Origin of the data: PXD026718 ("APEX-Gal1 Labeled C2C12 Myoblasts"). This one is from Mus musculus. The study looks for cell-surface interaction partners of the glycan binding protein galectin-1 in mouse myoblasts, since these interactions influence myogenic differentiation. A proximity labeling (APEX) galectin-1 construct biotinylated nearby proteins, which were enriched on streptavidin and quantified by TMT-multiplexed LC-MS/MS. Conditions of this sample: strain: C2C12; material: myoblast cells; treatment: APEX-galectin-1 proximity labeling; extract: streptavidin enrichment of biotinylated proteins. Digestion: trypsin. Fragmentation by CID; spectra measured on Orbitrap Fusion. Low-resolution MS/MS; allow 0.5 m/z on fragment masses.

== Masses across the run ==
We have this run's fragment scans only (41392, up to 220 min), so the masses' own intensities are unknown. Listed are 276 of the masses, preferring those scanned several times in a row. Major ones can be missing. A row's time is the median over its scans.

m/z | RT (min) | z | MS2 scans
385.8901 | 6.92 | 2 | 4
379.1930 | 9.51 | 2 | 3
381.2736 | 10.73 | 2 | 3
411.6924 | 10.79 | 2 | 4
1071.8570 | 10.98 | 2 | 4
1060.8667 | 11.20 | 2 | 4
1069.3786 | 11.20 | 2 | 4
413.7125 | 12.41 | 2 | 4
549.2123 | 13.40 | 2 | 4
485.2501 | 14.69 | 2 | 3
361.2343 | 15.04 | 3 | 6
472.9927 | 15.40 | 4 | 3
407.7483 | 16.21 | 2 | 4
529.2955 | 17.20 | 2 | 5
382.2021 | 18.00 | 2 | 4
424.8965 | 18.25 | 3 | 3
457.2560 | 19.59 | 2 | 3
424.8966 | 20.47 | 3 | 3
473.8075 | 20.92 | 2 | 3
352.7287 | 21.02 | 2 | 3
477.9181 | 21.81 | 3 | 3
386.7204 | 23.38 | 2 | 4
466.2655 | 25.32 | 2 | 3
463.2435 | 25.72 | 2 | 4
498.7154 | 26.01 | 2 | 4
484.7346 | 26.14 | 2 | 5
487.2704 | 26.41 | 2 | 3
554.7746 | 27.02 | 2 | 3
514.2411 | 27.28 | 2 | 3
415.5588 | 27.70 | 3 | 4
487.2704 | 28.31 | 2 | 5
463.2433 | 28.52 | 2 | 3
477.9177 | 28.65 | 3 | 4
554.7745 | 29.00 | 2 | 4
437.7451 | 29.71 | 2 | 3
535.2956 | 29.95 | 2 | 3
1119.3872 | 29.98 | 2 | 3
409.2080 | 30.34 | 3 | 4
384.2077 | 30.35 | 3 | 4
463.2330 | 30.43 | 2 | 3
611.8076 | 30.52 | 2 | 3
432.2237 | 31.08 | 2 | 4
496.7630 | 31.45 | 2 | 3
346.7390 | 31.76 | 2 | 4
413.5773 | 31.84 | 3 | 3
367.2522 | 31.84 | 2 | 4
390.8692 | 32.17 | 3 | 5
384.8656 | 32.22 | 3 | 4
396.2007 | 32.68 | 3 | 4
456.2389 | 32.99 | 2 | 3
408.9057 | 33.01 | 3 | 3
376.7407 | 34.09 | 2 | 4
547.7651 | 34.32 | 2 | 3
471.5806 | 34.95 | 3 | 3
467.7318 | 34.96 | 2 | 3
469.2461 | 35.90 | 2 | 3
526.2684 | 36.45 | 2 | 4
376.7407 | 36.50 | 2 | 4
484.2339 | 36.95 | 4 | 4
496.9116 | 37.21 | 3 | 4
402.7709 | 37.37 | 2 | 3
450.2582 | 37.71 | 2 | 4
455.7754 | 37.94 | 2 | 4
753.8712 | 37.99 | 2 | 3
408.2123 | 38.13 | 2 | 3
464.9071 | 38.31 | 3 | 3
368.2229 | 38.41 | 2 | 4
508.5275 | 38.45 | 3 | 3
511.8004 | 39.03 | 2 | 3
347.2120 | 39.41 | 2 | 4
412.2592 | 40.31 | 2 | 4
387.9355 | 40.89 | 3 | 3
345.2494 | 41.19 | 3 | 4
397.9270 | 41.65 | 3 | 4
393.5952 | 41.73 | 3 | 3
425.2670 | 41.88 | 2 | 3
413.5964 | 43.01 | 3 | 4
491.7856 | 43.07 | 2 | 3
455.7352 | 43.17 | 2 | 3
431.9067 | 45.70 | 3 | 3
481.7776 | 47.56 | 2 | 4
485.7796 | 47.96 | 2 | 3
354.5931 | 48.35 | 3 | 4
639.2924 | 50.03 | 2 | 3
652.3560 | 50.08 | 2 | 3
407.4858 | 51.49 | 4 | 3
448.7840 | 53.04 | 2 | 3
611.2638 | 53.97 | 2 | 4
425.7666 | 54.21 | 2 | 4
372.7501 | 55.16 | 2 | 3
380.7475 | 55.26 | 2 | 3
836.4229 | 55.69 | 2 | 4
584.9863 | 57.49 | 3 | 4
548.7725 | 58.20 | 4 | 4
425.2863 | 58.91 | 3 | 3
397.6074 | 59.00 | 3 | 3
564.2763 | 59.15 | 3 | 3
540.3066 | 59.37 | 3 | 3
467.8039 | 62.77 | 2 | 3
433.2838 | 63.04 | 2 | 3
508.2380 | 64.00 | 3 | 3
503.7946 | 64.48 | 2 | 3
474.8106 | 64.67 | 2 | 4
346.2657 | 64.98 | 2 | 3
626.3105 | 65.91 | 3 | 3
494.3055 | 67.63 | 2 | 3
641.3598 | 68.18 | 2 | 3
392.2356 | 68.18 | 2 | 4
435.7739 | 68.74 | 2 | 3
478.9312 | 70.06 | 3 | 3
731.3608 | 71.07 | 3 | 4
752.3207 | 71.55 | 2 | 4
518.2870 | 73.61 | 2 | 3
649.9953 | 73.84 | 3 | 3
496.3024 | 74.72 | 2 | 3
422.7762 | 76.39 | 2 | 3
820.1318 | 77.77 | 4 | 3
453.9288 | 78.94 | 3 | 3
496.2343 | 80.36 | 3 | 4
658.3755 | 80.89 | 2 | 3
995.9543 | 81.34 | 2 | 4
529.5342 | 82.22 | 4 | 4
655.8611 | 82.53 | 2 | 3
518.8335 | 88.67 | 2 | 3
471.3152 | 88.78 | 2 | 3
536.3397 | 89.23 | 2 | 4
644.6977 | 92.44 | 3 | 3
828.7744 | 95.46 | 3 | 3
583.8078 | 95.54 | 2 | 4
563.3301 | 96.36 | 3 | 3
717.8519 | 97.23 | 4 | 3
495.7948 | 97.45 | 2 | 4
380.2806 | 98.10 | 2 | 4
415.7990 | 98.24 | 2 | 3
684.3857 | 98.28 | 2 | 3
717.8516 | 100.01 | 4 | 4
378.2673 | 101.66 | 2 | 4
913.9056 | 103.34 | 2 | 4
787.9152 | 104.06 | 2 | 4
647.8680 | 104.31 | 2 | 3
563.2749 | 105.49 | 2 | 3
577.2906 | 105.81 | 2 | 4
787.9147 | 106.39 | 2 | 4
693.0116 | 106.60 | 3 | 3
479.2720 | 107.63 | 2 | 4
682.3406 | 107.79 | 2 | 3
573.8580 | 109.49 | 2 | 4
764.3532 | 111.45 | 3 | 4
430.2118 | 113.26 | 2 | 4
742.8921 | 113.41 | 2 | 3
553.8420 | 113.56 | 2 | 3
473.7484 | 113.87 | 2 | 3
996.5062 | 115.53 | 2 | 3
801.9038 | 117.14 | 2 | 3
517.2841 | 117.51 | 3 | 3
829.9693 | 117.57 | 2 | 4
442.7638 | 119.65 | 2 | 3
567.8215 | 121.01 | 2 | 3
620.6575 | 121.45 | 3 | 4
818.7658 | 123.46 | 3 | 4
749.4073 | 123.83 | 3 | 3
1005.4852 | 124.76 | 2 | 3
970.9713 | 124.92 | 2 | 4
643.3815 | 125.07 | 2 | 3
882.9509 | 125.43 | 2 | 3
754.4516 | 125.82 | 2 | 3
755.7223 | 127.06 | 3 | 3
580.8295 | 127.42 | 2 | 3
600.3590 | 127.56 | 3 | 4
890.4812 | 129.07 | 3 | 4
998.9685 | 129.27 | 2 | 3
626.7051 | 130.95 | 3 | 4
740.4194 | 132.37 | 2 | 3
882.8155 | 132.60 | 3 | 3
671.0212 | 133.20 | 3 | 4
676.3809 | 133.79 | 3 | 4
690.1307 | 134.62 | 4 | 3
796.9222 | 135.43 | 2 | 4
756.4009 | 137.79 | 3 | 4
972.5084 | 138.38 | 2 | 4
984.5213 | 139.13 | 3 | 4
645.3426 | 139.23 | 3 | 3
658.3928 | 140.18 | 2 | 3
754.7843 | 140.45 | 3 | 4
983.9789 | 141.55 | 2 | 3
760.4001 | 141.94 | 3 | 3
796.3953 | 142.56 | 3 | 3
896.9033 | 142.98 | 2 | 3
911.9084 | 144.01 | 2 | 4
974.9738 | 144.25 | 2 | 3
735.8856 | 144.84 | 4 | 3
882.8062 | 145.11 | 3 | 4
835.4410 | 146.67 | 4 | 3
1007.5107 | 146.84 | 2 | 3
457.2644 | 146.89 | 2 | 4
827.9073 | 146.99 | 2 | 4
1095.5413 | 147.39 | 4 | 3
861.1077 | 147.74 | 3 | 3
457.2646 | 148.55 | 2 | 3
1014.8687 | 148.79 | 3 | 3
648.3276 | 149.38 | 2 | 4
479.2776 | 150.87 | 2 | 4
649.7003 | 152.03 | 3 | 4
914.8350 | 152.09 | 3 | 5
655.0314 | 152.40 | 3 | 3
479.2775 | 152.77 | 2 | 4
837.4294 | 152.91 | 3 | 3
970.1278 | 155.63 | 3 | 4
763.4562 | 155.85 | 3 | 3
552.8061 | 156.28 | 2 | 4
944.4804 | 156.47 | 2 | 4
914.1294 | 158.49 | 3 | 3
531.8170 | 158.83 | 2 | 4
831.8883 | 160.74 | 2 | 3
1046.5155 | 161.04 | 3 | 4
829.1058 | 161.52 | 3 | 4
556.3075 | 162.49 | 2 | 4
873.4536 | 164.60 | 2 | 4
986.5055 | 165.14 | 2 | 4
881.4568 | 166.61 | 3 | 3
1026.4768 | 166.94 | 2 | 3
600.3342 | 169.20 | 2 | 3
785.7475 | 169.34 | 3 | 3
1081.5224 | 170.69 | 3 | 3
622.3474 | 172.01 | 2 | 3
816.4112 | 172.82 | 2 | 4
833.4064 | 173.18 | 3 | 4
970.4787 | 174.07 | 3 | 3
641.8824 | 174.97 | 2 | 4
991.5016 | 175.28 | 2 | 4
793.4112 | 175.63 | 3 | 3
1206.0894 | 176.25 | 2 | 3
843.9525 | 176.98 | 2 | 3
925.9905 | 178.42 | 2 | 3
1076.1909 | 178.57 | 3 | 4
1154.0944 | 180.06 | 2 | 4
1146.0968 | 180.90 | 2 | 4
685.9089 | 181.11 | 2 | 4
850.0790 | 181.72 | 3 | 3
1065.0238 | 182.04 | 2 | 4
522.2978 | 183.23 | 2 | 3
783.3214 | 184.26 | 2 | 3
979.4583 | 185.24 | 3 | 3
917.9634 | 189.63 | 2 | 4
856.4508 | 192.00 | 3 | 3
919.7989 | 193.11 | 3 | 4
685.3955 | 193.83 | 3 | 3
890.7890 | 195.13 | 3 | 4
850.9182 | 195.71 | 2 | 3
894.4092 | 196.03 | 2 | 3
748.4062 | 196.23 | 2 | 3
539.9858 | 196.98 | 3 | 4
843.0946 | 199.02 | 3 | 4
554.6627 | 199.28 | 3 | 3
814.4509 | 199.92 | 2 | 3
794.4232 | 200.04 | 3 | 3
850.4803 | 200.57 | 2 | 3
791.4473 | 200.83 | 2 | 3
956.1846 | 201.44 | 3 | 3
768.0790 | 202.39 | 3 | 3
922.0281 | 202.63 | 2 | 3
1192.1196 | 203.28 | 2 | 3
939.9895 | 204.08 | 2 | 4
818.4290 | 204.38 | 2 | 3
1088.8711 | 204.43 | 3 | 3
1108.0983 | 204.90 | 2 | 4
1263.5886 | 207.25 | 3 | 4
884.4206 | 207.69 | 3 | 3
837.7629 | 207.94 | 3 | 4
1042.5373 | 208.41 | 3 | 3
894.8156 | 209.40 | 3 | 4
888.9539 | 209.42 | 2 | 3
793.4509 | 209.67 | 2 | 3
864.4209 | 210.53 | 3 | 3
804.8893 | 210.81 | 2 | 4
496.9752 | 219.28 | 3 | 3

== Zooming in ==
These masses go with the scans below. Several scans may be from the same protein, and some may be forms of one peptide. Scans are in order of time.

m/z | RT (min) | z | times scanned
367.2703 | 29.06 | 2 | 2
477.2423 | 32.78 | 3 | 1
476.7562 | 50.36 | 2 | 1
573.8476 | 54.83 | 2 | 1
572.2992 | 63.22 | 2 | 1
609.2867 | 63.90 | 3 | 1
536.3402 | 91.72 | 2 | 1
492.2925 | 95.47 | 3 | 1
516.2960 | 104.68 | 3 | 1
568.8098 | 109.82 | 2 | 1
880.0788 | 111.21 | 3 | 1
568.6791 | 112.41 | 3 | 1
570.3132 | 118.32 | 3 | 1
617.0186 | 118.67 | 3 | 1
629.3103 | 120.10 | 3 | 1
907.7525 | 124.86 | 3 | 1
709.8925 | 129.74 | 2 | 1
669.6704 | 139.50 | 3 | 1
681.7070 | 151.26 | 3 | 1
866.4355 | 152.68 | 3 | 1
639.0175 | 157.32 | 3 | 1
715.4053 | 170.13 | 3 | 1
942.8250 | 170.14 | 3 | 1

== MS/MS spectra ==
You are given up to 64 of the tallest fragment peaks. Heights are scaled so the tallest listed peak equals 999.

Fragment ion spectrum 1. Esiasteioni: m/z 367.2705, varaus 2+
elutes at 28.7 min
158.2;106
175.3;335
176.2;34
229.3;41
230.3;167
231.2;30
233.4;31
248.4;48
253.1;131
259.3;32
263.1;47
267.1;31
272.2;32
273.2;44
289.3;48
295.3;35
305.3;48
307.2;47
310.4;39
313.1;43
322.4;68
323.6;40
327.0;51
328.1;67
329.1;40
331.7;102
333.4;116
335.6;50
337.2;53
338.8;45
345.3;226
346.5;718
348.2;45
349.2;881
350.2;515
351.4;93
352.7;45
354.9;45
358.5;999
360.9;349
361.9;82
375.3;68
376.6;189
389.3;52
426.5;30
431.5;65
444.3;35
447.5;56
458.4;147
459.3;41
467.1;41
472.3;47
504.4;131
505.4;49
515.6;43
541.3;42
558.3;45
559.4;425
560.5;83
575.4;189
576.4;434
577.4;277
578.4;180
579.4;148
Ion assignments: no assignments
Candidate: no confident match

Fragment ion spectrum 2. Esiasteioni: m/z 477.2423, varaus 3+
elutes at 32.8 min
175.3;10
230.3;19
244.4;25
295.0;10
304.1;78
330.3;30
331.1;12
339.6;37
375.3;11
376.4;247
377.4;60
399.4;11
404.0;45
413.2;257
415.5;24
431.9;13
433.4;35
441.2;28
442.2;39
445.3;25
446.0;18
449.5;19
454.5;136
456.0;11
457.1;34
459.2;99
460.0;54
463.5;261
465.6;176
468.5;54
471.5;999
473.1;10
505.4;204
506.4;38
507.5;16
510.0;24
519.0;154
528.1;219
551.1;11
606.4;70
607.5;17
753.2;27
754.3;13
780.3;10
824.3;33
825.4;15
Ion assignments: y1 +K(+229.16) (376.4); y2 +E (505.4); y3 +T (606.4); b8 (753.2); b9 +A (824.3); b10^2+ +T (463.5); b11^2+ +E (528.1); b10-H2O^2+ (454.5); b11-H2O^2+ (519.0); p-H2O^3+ (471.5); y2 isotope (506.4); y3 isotope (607.5); b8 isotope (754.3); b9 isotope (825.4)
Candidate: SSHSGPAEATEK(+229.16)
Reliability: 0.99
Source protein: C-type mannose receptor 2 (Mrc2, Q64449)

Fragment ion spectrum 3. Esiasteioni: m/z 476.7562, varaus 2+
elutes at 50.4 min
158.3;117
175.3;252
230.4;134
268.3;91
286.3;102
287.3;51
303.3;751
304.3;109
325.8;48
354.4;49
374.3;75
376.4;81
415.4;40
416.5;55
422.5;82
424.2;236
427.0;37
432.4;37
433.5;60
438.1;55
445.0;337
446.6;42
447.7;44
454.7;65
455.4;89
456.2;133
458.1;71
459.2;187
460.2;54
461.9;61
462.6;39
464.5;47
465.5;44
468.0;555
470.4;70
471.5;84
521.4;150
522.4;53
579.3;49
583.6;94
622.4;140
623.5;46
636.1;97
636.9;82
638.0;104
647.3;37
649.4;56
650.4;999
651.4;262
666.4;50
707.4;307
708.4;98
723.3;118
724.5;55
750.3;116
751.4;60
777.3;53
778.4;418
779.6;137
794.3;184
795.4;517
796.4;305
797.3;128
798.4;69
Ion assignments: y3 +GAR (303.3); y4 +E (432.4); y5 +F (579.3); y6 +S (666.4); b2 +(+229.16)-GS (374.3); b3 +F (521.4); b4 +E (650.4); b5 +G (707.4); b6 +A (778.4); y6-NH3 (649.4); a4 (622.4); p-H2O^2+ (468.0); b3 isotope (522.4); b4 isotope (651.4); b5 isotope (708.4); b6 isotope (779.6)
Candidate: (+229.16)-GSFEGAR
Reliability: 0.95
Source protein: C-type mannose receptor 2 (Mrc2, Q64449)

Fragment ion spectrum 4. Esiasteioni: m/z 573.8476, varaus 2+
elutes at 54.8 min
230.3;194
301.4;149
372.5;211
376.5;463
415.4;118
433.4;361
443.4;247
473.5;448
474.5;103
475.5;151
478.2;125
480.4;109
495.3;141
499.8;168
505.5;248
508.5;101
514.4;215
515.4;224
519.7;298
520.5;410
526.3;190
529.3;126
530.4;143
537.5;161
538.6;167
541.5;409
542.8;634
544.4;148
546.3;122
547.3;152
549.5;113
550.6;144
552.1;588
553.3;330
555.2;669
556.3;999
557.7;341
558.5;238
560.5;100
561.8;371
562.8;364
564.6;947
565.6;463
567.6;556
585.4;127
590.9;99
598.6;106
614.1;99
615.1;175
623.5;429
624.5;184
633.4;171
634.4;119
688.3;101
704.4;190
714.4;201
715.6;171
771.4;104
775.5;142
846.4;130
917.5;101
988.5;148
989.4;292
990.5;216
Ion assignments: y1 +K(+229.16) (376.5); y2 +G (433.4); y4 +AE (633.4); y5 +A (704.4); y6 +A (775.5); b1 +(+229.16)-A (301.4); b2 +A (372.5); b3 +A (443.4); b4 +A (514.4); b5 +A (585.4); a3 or y2-H2O (415.4)
Candidate: (+229.16)-AAAAAEGK(+229.16)
Reliability: 0.99
Source protein: Adhesion G protein-coupled receptor A3 (Adgra3, Q7TT36)

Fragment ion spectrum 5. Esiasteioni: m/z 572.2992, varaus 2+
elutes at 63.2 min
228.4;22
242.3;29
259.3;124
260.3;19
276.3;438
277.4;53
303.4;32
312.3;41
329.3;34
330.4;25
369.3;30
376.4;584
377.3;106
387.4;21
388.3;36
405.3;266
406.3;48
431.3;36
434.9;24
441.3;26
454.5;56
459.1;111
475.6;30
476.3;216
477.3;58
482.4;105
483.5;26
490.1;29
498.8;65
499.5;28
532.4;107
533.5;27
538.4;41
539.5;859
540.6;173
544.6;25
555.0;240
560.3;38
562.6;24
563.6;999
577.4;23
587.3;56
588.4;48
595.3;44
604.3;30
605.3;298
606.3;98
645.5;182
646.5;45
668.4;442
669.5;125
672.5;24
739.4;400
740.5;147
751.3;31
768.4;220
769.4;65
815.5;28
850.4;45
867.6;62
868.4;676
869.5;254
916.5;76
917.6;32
Ion assignments: y1 +K(+229.16) (376.4); y2 +Y (539.5); y3 +E (668.4); y4 +A (739.4); y5 +E (868.4); b2 +FQ (276.3); b3 +E (405.3); b4 +A (476.3); b5 +E (605.3); b6 +Y (768.4); y5-H2O (850.4); b2-NH3 (259.3); b3-H2O (387.4); b3-NH3 (388.3); b5-H2O (587.3); b6-NH3 (751.3); p-H2O^2+ (563.6); b3 isotope (406.3); b4 isotope (477.3); y2 isotope (540.6); b5 isotope (606.3); y3 isotope (669.5); y4 isotope (740.5); b6 isotope (769.4); y5 isotope (869.5)
Candidate: FQEAEYK(+229.16)
Reliability: 0.99
Source protein: C-type mannose receptor 2 (Mrc2, Q64449)

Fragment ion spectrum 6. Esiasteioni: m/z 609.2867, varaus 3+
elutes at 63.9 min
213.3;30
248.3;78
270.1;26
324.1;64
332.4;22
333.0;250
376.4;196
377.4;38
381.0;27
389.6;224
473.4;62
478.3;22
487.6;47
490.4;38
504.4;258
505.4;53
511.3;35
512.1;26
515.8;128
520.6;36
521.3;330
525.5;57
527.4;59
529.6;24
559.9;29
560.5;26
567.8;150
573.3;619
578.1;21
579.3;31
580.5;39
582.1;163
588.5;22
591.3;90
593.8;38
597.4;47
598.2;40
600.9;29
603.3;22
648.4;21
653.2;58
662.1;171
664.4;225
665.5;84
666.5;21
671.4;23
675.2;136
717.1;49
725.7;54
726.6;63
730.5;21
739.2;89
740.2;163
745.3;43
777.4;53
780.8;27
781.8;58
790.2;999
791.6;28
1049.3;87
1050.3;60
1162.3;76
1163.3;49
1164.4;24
Ion assignments: y1 +K(+229.16) (376.4); y2 +Q (504.4); y3 +C(+57.02) (664.4); y3^2+ (333.0); y4 +I (777.4); y4^2+ (389.6); y7^2+ +HGF (559.9); y9^2+ +ET (675.2); y10^2+ +E (739.2); y11^2+ +T (790.2); b4 (478.3); b9 (1049.3); b10^2+ +I (582.1); b11^2+ +C(+57.02) (662.1); y11-H2O^3+ or y11-NH3^3+ (521.3); y1 isotope (377.4); y2 isotope (505.4); y3 isotope (665.5); b9 isotope (1050.3)
Candidate: SC(+57.02)TEETHGFIC(+57.02)QK(+229.16)
Reliability: 0.99
Source protein: C-type mannose receptor 2 (Mrc2, Q64449)

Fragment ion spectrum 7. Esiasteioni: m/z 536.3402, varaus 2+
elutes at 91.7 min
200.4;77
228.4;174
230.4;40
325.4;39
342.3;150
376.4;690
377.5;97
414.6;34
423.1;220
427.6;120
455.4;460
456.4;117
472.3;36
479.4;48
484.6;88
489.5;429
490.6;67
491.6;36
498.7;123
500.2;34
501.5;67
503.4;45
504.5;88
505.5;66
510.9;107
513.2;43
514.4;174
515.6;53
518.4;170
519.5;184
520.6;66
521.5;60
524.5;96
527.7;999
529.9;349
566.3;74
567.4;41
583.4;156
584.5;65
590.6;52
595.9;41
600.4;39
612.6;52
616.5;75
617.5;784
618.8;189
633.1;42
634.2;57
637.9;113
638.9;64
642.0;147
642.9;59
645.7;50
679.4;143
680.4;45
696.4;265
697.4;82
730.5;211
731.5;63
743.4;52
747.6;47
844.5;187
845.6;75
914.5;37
Ion assignments: y1 +K(+229.16) (376.4); y2 +L (489.5); y3 +Q (617.5); y4 +I (730.5); y5 +N (844.5); y5^2+ (423.1); b2 +NL (228.4); b3 +N (342.3); b4 +I (455.4); b5 +Q (583.4); b6 +L (696.4); y3-NH3 (600.4); b5-NH3 (566.3); b6-NH3 (679.4); p-H2O^2+ (527.7); y1 isotope (377.5); b4 isotope (456.4); y2 isotope (490.6); b5 isotope (584.5); b6-NH3 isotope (680.4); b6 isotope (697.4); y4 isotope (731.5); y5 isotope (845.6)
Candidate: NLNIQLK(+229.16)
Reliability: 0.99
Source protein: GPI-anchor transamidase component PIGT (Pigt, Q8BXQ2)

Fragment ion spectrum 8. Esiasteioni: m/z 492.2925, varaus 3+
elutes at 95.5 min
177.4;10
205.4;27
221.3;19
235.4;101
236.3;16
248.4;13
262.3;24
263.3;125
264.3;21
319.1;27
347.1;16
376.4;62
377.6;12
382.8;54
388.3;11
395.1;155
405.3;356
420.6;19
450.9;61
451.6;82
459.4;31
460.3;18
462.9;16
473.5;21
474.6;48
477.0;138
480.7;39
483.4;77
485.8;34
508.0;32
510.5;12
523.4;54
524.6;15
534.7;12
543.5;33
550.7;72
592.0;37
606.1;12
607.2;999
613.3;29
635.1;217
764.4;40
Ion assignments: y1 +K(+229.16) (376.4); y2 +F (523.4); y2^2+ (262.3); y5 +GAL (764.4); y5^2+ (382.8); y6^2+ +H (451.6); y9^2+ +PLT (607.2); y9^3+ (405.3); b2 +VY (263.3); b4 +PL (473.5); b9^2+ (477.0); a2 (235.4); y2 isotope (524.6)
Candidate: VYPLTHGALFK(+229.16)
Reliability: 0.98
Source protein: CKLF-like MARVEL transmembrane domain-containing protein 7 (Cmtm7, Q9ESD6)

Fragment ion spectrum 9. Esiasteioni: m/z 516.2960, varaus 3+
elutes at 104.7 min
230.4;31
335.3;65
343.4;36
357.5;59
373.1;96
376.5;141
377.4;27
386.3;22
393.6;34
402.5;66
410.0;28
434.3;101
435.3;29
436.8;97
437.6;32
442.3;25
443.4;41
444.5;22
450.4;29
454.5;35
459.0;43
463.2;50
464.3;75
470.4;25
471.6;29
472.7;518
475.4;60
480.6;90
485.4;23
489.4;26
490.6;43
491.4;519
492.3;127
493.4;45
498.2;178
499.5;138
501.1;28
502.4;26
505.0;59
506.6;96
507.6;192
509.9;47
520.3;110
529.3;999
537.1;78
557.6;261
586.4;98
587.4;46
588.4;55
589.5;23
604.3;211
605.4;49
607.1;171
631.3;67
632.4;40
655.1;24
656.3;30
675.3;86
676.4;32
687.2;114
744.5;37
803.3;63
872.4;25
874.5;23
Ion assignments: y2 +C(+57.02)R (335.3); y3 +V (434.3); y4 +G (491.4); y5 +L (604.3); y6 +A (675.3); y7^2+ +Q (402.5); b3 +K(+229.16)SW (631.3); b4 +I (744.5); b4^2+ (373.1); b5 +Q (872.4); b5^2+ (436.8); b6^2+ +A (472.7); b7^2+ +L (529.3); b8^2+ +G (557.6); b9^2+ +V (607.1); b10^2+ +C(+57.02) (687.2); y10-H2O^2+ (586.4); b7-H2O^2+ or b7-NH3^2+ (520.3); y3 isotope (435.3); y4 isotope (492.3); y5 isotope (605.4); y6 isotope (676.4)
Candidate: K(+229.16)SWIQALGVC(+57.02)R
Reliability: 0.85
Alternative assignments: (+229.16)-KSWIQALGVC(+57.02)R [0.10]
Source protein: C-type mannose receptor 2 (Mrc2, Q64449)

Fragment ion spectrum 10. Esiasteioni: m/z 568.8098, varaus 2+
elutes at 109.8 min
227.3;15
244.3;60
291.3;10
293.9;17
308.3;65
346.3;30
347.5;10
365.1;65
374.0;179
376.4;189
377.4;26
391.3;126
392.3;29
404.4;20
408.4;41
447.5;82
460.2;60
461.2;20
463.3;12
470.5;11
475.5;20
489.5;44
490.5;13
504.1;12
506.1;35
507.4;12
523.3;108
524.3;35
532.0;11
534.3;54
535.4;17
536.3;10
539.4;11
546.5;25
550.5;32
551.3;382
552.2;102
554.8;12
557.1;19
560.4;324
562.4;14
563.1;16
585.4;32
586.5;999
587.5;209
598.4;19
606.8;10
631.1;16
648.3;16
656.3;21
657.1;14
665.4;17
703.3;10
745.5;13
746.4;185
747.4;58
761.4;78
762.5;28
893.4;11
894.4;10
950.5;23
Ion assignments: y1 +K(+229.16) (376.4); y2 +I (489.5); y3 +P (586.5); y4 +C(+57.02) (746.4); y4^2+ (374.0); y5^2+ +F (447.5); y6 +G (950.5); b2 +WG (244.3); b3 +F (391.3); b4 +C(+57.02) (551.3); b6 +PI (761.4); b4-NH3 (534.3); a4 (523.3); y1 isotope (377.4); b3 isotope (392.3); y2 isotope (490.5); b4-NH3 isotope (535.4); b4 isotope (552.2); y3 isotope (587.5); y4 isotope (747.4); b6 isotope (762.5)
Candidate: WGFC(+57.02)PIK(+229.16)
Reliability: 0.99
Source protein: C-type mannose receptor 2 (Mrc2, Q64449)

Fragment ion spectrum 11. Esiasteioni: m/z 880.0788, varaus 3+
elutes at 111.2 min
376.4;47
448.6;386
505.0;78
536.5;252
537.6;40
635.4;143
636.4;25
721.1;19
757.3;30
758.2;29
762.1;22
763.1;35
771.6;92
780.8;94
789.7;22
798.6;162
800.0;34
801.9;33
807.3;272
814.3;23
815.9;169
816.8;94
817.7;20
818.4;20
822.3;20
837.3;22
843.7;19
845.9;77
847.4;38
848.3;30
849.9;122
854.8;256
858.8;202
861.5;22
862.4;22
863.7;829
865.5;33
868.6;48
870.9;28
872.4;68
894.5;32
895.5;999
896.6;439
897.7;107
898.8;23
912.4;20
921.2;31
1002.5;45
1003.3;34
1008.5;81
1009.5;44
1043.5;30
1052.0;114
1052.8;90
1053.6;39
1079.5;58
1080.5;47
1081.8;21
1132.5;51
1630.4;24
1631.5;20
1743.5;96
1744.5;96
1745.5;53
Ion assignments: y1 +K(+229.16) (376.4); y2 +C(+57.02) (536.5); y3 +V (635.4); y4 +Y (798.6); y5 +P (895.5); y5^2+ (448.6); y6 +L (1008.5); y6^2+ (505.0); y7 +A (1079.5); b14^2+ (780.8); b15^2+ +A (815.9); b16 +L (1743.5); b16^2+ (872.4); b17^2+ +P (921.2); b18^2+ +Y (1002.5); b19^2+ +V (1052.0); y13-H2O^2+ (894.5); b14-H2O^2+ (771.6); b16-H2O^2+ (863.7); b15-NH3^2+ or b15-H2O^2+ (807.3); y2 isotope (537.6); y3 isotope (636.4); y5 isotope (896.6); y6 isotope (1009.5); y7 isotope (1080.5); b16 isotope (1744.5)
Candidate: TESSGGWQNHDC(+57.02)SIALPYVC(+57.02)K(+229.16)
Reliability: 0.90
Source protein: C-type mannose receptor 2 (Mrc2, Q64449)

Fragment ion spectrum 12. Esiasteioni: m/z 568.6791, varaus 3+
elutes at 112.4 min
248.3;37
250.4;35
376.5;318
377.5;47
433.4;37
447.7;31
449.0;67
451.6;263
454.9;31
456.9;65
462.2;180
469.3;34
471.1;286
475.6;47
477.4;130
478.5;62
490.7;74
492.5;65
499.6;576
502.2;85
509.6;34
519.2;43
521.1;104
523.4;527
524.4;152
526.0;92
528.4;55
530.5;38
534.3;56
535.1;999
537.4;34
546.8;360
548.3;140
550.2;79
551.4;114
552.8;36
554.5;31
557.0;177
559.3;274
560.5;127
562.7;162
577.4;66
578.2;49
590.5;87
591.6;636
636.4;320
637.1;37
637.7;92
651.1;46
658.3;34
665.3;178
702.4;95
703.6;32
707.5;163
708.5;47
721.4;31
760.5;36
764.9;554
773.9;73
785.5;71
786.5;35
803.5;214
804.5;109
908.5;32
Against scan 8, this peptide measures about 229.16 Da heavier. The peaks in common include that scan's y1, y2 and y6^2+. Moved by the same mass, divided by the ion's charge: that scan's b2 to 492.5, b4 to 702.4, b9^2+ to 591.6.
Ion assignments: y1 +K(+229.16) (376.5); y2 +F (523.4); y3 +L (636.4); y4 +A (707.5); y6^2+ +HG (451.6); y7^2+ +T (502.2); b2 +(+229.16)-VY (492.5); b4 +PL (702.4); b5 +T (803.5); b6^2+ +H (471.1); b7^2+ +G (499.6); b8^2+ +A (535.1); b9^2+ +L (591.6); b10^2+ +F (665.3); b8-H2O^2+ (526.0); p-H2O^3+ (562.7); y1 isotope (377.5); y2 isotope (524.4); b4 isotope (703.6); y4 isotope (708.5); b5 isotope (804.5)
Candidate: (+229.16)-VYPLTHGALFK(+229.16)
Reliability: 0.99
Source protein: CKLF-like MARVEL transmembrane domain-containing protein 7 (Cmtm7, Q9ESD6)

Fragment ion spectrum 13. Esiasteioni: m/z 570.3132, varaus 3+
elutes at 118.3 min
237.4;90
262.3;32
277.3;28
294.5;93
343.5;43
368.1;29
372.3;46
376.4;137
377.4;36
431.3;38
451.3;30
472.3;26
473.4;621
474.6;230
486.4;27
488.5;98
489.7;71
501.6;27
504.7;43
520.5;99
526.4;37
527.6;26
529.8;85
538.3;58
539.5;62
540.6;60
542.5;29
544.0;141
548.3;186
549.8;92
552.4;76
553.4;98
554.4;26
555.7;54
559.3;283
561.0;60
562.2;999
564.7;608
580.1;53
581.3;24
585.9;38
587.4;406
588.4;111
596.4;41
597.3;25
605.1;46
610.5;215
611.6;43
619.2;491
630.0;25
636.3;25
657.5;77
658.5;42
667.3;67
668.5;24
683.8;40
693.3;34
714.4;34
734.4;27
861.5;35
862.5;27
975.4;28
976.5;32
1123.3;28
Ion assignments: y1 +K(+229.16) (376.4); y2 +P (473.4); y2^2+ (237.4); y3 +N (587.4); y3^2+ (294.5); y4 +F (734.4); b4 (657.5); b5 +G (714.4); b6 +M(+15.99) (861.5); b6^2+ (431.3); b7^2+ +N (488.5); b8^2+ +F (562.2); b9^2+ +N (619.2); b3-H2O (526.4); p-H2O^3+ (564.7); y1 isotope (377.4); y3 isotope (588.4)
Candidate: (+229.16)-GAWLGM(+15.99)NFNPK(+229.16)
Reliability: 0.99
Source protein: C-type mannose receptor 2 (Mrc2, Q64449)

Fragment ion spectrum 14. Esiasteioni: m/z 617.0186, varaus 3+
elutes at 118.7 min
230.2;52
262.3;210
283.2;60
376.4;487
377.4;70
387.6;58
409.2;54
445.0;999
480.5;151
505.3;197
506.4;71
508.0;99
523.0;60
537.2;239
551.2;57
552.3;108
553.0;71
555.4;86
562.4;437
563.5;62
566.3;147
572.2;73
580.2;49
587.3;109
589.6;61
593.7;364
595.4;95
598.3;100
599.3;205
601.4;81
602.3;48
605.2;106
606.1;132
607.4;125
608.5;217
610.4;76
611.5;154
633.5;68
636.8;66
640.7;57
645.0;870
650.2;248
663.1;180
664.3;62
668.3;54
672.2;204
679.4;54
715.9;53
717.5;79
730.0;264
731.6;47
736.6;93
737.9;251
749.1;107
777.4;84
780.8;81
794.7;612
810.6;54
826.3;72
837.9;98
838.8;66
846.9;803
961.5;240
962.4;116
Ion assignments: y2 +SR (262.3); y4 +C(+57.02)E (551.2); y6 +LL (777.4); y8 +AL (961.5); y10^2+ +K(+229.16)D (717.5); b3^2+ +(+229.16)-WK(+229.16)D (445.0); b4^2+ +A (480.5); b5^2+ +L (537.2); b6^2+ +L (593.7); b7^2+ +L (650.2); b8^2+ +C(+57.02) (730.0); b9^2+ +E (794.7); b10^2+ +S (837.9); y8 isotope (962.4)
Candidate: (+229.16)-WK(+229.16)DALLLC(+57.02)ESR
Reliability: 0.99
Source protein: C-type mannose receptor 2 (Mrc2, Q64449)

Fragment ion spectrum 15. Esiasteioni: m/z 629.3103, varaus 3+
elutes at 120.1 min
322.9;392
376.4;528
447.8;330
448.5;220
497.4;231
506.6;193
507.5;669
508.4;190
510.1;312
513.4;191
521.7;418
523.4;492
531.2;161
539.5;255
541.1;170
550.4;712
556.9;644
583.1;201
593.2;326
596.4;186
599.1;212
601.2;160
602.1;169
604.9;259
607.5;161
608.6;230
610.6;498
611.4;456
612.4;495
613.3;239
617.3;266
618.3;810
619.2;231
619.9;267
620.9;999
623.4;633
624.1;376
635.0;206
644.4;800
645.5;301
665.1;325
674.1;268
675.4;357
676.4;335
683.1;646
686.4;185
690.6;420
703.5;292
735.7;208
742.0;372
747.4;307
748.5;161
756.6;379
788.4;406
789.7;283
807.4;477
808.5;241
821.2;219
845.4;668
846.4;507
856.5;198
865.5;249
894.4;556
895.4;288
Ion assignments: y5 (644.4); y6 +Y (807.4); y7 +S (894.4); y7^2+ (447.8); y11^2+ (635.0); b3 +(+229.16)-WSD (618.3); b4 +G (675.4); b5 +L (788.4); b6 +G (845.4); b10^2+ (690.6); b11^2+ +N (747.4); b12^2+ +F (821.2); b13^2+ +A (856.5); b8-H2O^2+ (531.2); p-H2O^3+ (623.4); b3 isotope (619.2); y5 isotope (645.5); y6 isotope (808.5); y7 isotope (895.4)
Candidate: (+229.16)-WSDGLGFSYHNFAR
Reliability: 0.99
Source protein: C-type mannose receptor 2 (Mrc2, Q64449)

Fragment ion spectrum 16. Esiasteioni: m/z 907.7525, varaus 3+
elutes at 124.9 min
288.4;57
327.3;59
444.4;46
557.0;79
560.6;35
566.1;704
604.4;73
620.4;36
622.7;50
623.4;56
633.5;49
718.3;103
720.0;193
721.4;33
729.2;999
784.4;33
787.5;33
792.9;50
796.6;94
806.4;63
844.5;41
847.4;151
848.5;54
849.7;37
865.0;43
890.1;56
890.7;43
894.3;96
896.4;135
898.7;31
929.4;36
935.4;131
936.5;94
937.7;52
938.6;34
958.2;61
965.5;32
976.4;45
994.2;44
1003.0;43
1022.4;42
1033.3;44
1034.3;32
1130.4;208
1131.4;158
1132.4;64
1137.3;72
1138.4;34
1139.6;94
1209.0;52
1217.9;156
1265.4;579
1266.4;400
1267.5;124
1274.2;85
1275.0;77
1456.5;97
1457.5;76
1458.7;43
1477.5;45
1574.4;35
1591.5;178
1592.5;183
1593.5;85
Ion assignments: y5 (604.4); y6 +N (718.3); y7 +E (847.4); y8 +E (976.4); y9 +G (1033.3); y10 +P (1130.4); y10^2+ (566.1); y11^2+ +N (622.7); y13 +PD (1456.5); y13^2+ (729.2); y14^2+ +Q (792.9); y16^2+ +SD (894.3); b3 +(+229.16)-YLN (620.4); b4 +W (806.4); b5 +E (935.4); b6 +S (1022.4); b7 +D (1137.3); b8 +Q (1265.4); b10 +PD (1477.5); b11 +N (1591.5); b11^2+ (796.6); b17^2+ (1139.6); b19^2+ +GV (1217.9); b20^2+ +I (1274.2); y13-H2O^2+ or y13-NH3^2+ (720.0); y7 isotope (848.5); b5 isotope (936.5); y9 isotope (1034.3); y10 isotope (1131.4); b7 isotope (1138.4); b8 isotope (1266.4); y13 isotope (1457.5); b11 isotope (1592.5)
Candidate: (+229.16)-YLNWESDQPDNPGEENC(+57.02)GVIR
Reliability: 0.99
Source protein: C-type mannose receptor 2 (Mrc2, Q64449)

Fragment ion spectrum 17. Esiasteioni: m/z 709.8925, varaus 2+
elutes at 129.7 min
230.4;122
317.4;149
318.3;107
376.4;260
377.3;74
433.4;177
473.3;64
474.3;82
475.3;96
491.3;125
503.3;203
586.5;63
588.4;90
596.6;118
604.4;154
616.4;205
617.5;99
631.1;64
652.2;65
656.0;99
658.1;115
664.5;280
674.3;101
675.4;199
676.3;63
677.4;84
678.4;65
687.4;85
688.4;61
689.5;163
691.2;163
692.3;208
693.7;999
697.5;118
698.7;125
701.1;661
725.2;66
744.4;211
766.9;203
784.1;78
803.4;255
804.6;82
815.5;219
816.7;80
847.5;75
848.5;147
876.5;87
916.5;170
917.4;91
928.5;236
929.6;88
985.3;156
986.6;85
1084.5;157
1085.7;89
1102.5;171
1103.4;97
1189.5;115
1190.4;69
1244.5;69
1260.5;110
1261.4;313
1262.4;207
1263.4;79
Against scan 9, the neutral mass is about 128.10 Da lighter. Shared peaks include that scan's y4, y5 and y6. Shifted by that mass: scan 9's b3 to 503.3 (b2 here), b4 to 616.4 (b3 here), b5 to 744.4 (b4 here).
Ion assignments: y4 (491.3); y5 +L (604.4); y6 +A (675.4); y7 +Q (803.4); y8 +I (916.5); y9 +W (1102.5); b1 +(+229.16)-S (317.4); b2 +W (503.3); b3 +I (616.4); b4 +Q (744.4); b5 +A (815.5); b6 +L (928.5); b9 +GVC(+57.02) (1244.5); y4-H2O (473.3); a2 (475.3); a3 (588.4); p-H2O^2+ (701.1); b3 isotope (617.5); y6 isotope (676.3); y7 isotope (804.6); b5 isotope (816.7); y8 isotope (917.4); b6 isotope (929.6); y9 isotope (1103.4)
Candidate: (+229.16)-SWIQALGVC(+57.02)R
Reliability: 0.99
Source protein: C-type mannose receptor 2 (Mrc2, Q64449)

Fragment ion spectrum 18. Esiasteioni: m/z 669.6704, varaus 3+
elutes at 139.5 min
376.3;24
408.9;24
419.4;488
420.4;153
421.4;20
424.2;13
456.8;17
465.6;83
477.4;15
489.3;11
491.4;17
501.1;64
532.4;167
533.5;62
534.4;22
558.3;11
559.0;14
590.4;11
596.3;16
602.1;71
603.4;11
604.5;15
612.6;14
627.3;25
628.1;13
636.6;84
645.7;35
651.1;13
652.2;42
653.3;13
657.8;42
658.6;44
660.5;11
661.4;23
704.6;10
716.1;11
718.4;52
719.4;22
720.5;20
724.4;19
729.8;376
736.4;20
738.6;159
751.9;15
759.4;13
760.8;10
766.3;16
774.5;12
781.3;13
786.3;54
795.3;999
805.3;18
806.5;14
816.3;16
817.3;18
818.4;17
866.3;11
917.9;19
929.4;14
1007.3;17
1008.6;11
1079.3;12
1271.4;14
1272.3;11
Ion assignments: y3 +PFR (419.4); y4 +I (532.4); y5 +W (718.4); b6^2+ (408.9); b7^2+ +L (465.6); b8^2+ +A (501.1); b10^2+ +DS (602.1); b11^2+ +S (645.7); b12^2+ +W (738.6); b13^2+ +I (795.3); b11-H2O^2+ (636.6); b12-H2O^2+ (729.8); y3 isotope (420.4); y4 isotope (533.5); y5 isotope (719.4)
Candidate: (+229.16)-GSC(+57.02)PQGLADSSWIPFR
Reliability: 0.99
Source protein: C-type mannose receptor 2 (Mrc2, Q64449)

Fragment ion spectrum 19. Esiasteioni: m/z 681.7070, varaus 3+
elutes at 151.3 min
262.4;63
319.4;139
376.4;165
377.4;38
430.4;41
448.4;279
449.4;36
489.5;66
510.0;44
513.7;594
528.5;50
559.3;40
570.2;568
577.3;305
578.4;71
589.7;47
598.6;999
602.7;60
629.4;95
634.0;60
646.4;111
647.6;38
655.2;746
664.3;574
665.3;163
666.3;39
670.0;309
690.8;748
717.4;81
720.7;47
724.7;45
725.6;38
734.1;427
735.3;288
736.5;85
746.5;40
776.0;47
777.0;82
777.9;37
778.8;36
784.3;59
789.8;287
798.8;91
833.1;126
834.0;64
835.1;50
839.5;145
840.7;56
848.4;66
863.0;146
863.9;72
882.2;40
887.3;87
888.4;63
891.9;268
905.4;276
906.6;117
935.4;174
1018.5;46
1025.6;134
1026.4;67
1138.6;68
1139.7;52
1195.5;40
Ion assignments: y3 +GSR (319.4); y4 +E (448.4); y5 +E (577.3); y6 +S (664.3); y8 +LA (848.4); y9 +G (905.4); y10 +I (1018.5); y10^2+ (510.0); b3 +(+229.16)-GLQ (528.5); b4 +T (629.4); b6 +PL (839.5); b7 +W (1025.6); b8 +I (1138.6); b8^2+ (570.2); b9^2+ +G (598.6); b10^2+ +L (655.2); b11^2+ +A (690.8); b12^2+ +S (734.1); b13^2+ +E (798.8); b14^2+ +E (863.0); b15^2+ +G (891.9); b16^2+ +S (935.4); y5-H2O (559.3); y7-H2O (717.4); y9-H2O (887.3); b13-H2O^2+ (789.8); y4 isotope (449.4); y5 isotope (578.4); y6 isotope (665.3); b6 isotope (840.7); y9-H2O isotope (888.4); y9 isotope (906.6); b7 isotope (1026.4); b8 isotope (1139.7)
Candidate: (+229.16)-GLQTPLWIGLASEEGSR
Reliability: 0.99
Source protein: C-type mannose receptor 2 (Mrc2, Q64449)

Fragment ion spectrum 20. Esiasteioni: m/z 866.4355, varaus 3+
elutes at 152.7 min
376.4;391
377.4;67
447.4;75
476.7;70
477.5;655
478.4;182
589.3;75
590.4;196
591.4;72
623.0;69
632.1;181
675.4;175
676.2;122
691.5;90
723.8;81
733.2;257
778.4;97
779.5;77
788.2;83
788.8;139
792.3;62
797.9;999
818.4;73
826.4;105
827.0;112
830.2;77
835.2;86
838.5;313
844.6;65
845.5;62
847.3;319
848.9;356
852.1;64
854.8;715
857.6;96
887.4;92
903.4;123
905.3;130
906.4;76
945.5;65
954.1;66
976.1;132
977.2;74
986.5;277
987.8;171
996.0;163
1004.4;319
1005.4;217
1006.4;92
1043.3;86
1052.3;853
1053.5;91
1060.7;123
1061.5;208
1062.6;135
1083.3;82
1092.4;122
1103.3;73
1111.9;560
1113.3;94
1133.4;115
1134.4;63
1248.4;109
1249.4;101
Ion assignments: y1 +K(+229.16) (376.4); y2 +T (477.5); y3 +L (590.4); y4 +T (691.5); y5 +S (778.4); y9^2+ (632.1); y10^2+ +S (675.4); y11^2+ +D (733.2); y12^2+ +E (797.9); y13^2+ +V (847.3); y14^2+ +L (903.4); y17^2+ +FET (1092.4); b7 (792.3); b8 +L (905.3); b11 +VED (1248.4); b20^2+ (1111.9); y17-H2O^2+ (1083.3); b8-H2O (887.4); b9-H2O (986.5); b19-H2O^2+ (1052.3); b18^2+ or b9 (1004.4); b10 or y18-NH3^2+ (1133.4); y1 isotope (377.4); y2 isotope (478.4); y3 isotope (591.4); b8 isotope (906.4); b11 isotope (1249.4)
Candidate: VESVFETLVEDSPEEESTLTK(+229.16)
Reliability: 0.99
Source protein: Hypoxia up-regulated protein 1 (Hyou1, Q9JKR6)

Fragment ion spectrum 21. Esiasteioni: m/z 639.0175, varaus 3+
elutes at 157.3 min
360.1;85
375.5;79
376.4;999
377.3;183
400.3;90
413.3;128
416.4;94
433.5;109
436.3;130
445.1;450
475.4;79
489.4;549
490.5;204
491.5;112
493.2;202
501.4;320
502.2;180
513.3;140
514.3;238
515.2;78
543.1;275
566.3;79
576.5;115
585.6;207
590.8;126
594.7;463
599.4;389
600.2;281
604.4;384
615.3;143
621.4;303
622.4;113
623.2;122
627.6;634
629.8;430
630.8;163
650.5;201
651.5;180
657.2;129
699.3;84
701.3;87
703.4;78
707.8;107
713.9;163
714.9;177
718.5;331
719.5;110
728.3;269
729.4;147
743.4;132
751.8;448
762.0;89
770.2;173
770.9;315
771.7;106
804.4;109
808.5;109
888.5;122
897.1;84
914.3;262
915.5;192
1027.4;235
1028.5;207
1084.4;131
Ion assignments: y1 +K(+229.16) (376.4); y2 +L (489.4); y3 +D (604.4); y4 +N (718.5); y5^2+ +L (416.4); y6 +G (888.5); y6^2+ (445.1); y7^2+ +I (501.4); y8^2+ +W (594.7); b5 (615.3); b6 +L (728.3); b7 +W (914.3); b8 +I (1027.4); b8^2+ (514.3); b9 +G (1084.4); b10^2+ +L (599.4); b12^2+ +ND (713.9); b13^2+ +L (770.9); y1 isotope (377.3); y2 isotope (490.5); y4 isotope (719.5); b6 isotope (729.4); b7 isotope (915.5)
Candidate: QEVEELWIGLNDLK(+229.16)
Reliability: 0.99
Source protein: C-type mannose receptor 2 (Mrc2, Q64449)

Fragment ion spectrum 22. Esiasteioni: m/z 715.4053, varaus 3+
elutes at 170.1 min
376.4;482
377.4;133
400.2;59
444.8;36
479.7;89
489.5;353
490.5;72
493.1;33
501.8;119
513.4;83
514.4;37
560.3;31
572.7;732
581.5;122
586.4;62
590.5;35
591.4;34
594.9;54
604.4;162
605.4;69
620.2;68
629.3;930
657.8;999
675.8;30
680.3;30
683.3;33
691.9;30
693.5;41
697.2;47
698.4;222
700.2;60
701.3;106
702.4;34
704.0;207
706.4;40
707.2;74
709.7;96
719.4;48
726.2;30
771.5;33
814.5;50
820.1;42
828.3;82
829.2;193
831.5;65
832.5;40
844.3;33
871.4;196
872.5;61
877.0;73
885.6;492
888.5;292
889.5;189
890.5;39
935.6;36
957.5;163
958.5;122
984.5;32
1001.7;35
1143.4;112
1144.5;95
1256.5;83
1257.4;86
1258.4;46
Against scan 21, this peptide measures about 229.16 Da heavier. Recurring here: scan 21's y1, y2, y3, y6, y6^2+ and y7^2+. Shifted by that mass, divided by the ion's charge: scan 21's b5 to 844.3, b6 to 957.5, b7 to 1143.4, b8 to 1256.5, b8^2+ to 629.3.
Ion assignments: y1 +K(+229.16) (376.4); y2 +L (489.5); y3 +D (604.4); y5 +LN (831.5); y6 +G (888.5); y6^2+ (444.8); y7 +I (1001.7); y7^2+ (501.8); y12^2+ (829.2); b5 (844.3); b6 +L (957.5); b7 +W (1143.4); b7^2+ (572.7); b8 +I (1256.5); b8^2+ (629.3); b9^2+ +G (657.8); b12^2+ +LND (828.3); y4-NH3 (701.3); y5-NH3 (814.5); y6-NH3 (871.4); b4-NH3 (698.4); p-H2O^3+ (709.7); y1 isotope (377.4); y2 isotope (490.5); y3 isotope (605.4); y4-NH3 isotope (702.4); y5 isotope (832.5); y6-NH3 isotope (872.5); y6 isotope (889.5); b6 isotope (958.5); b7 isotope (1144.5)
Candidate: (+229.16)-QEVEELWIGLNDLK(+229.16)
Reliability: 0.99
Source protein: C-type mannose receptor 2 (Mrc2, Q64449)

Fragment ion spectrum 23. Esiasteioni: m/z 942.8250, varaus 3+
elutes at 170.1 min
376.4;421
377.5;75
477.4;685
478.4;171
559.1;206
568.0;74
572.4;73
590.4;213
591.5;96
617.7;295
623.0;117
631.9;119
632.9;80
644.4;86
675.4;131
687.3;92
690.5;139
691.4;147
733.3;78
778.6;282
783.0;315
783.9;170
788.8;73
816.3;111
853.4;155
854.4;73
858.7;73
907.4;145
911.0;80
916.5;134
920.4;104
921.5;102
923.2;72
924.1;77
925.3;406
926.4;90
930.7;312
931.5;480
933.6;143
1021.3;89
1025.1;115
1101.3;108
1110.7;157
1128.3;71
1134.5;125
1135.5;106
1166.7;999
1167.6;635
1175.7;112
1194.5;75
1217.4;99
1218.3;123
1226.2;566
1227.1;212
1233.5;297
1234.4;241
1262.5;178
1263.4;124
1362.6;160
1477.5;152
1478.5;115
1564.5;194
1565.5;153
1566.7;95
Relative to scan 20, this peptide measures about 229.17 Da heavier. Shared peaks include scan 20's y1, y2, y3, y4, y5, y9^2+, y10^2+ and y11^2+. Moved by the same mass, divided by the ion's charge: that scan's b7 to 1021.3, b8 to 1134.5, b11 to 1477.5, b20^2+ to 1226.2.
Ion assignments: y1 +K(+229.16) (376.4); y2 +T (477.4); y3 +L (590.4); y4 +T (691.4); y5 +S (778.6); y6 +E (907.4); y9 +PEE (1262.5); y9^2+ (631.9); y10^2+ +S (675.4); y11^2+ +D (733.3); b4 (644.4); b6 +FE (920.4); b7 +T (1021.3); b8 +L (1134.5); b8^2+ (568.0); b9 +V (1233.5); b10 +E (1362.6); b11 +D (1477.5); b12^2+ +S (783.0); b16^2+ (1025.1); b19^2+ +STL (1175.7); b20^2+ +T (1226.2); y3-H2O (572.4); b19-H2O^2+ (1166.7); y1 isotope (377.5); y2 isotope (478.4); y3 isotope (591.5); b8 isotope (1135.5); b9 isotope (1234.4); y9 isotope (1263.4); b11 isotope (1478.5)
Candidate: (+229.16)-VESVFETLVEDSPEEESTLTK(+229.16)
Reliability: 0.99
Source protein: Hypoxia up-regulated protein 1 (Hyou1, Q9JKR6)

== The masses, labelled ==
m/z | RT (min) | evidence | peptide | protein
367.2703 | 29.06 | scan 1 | unlabelled | -
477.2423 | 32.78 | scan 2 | SSHSGPAEATEK(+229.16) | Mrc2
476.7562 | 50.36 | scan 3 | (+229.16)-GSFEGAR | Mrc2
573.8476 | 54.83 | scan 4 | (+229.16)-AAAAAEGK(+229.16) | Adgra3
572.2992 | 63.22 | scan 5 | FQEAEYK(+229.16) | Mrc2
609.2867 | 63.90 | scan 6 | SC(+57.02)TEETHGFIC(+57.02)QK(+229.16) | Mrc2
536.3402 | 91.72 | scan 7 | NLNIQLK(+229.16) | Pigt
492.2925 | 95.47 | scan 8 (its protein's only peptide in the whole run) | VYPLTHGALFK(+229.16) | Cmtm7 (rests on one peptide)
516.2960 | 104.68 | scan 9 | K(+229.16)SWIQALGVC(+57.02)R (site uncertain) | Mrc2
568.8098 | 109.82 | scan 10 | WGFC(+57.02)PIK(+229.16) | Mrc2
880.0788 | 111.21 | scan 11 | TESSGGWQNHDC(+57.02)SIALPYVC(+57.02)K(+229.16) | Mrc2
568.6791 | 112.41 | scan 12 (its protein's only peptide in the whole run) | (+229.16)-VYPLTHGALFK(+229.16) | Cmtm7 (rests on one peptide)
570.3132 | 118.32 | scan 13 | (+229.16)-GAWLGM(+15.99)NFNPK(+229.16) | Mrc2
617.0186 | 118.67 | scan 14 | (+229.16)-WK(+229.16)DALLLC(+57.02)ESR | Mrc2
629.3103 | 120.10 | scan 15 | (+229.16)-WSDGLGFSYHNFAR | Mrc2
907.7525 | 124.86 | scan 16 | (+229.16)-YLNWESDQPDNPGEENC(+57.02)GVIR | Mrc2
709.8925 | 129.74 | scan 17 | (+229.16)-SWIQALGVC(+57.02)R | Mrc2
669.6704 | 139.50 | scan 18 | (+229.16)-GSC(+57.02)PQGLADSSWIPFR | Mrc2
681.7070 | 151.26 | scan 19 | (+229.16)-GLQTPLWIGLASEEGSR | Mrc2
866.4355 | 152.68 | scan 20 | VESVFETLVEDSPEEESTLTK(+229.16) | Hyou1
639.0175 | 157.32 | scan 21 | QEVEELWIGLNDLK(+229.16) | Mrc2
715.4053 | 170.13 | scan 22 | (+229.16)-QEVEELWIGLNDLK(+229.16) | Mrc2
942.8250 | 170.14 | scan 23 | (+229.16)-VESVFETLVEDSPEEESTLTK(+229.16) | Hyou1

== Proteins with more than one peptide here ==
- Scans 2, 3, 5, 6, 9, 10, 11, 13, 14, 15, 16, 17, 18, 19, 21 and 22: 15 peptides of C-type mannose receptor 2 (Mrc2, Q64449). These scans cover residues 224-230, 318-359, 434-447, 694-704, 760-773, 831-837, 1096-1108, 1145-1155, 1177-1193, 1257-1272, 1325-1335, 1444-1450 and 1454-1465 of its 1479 residues.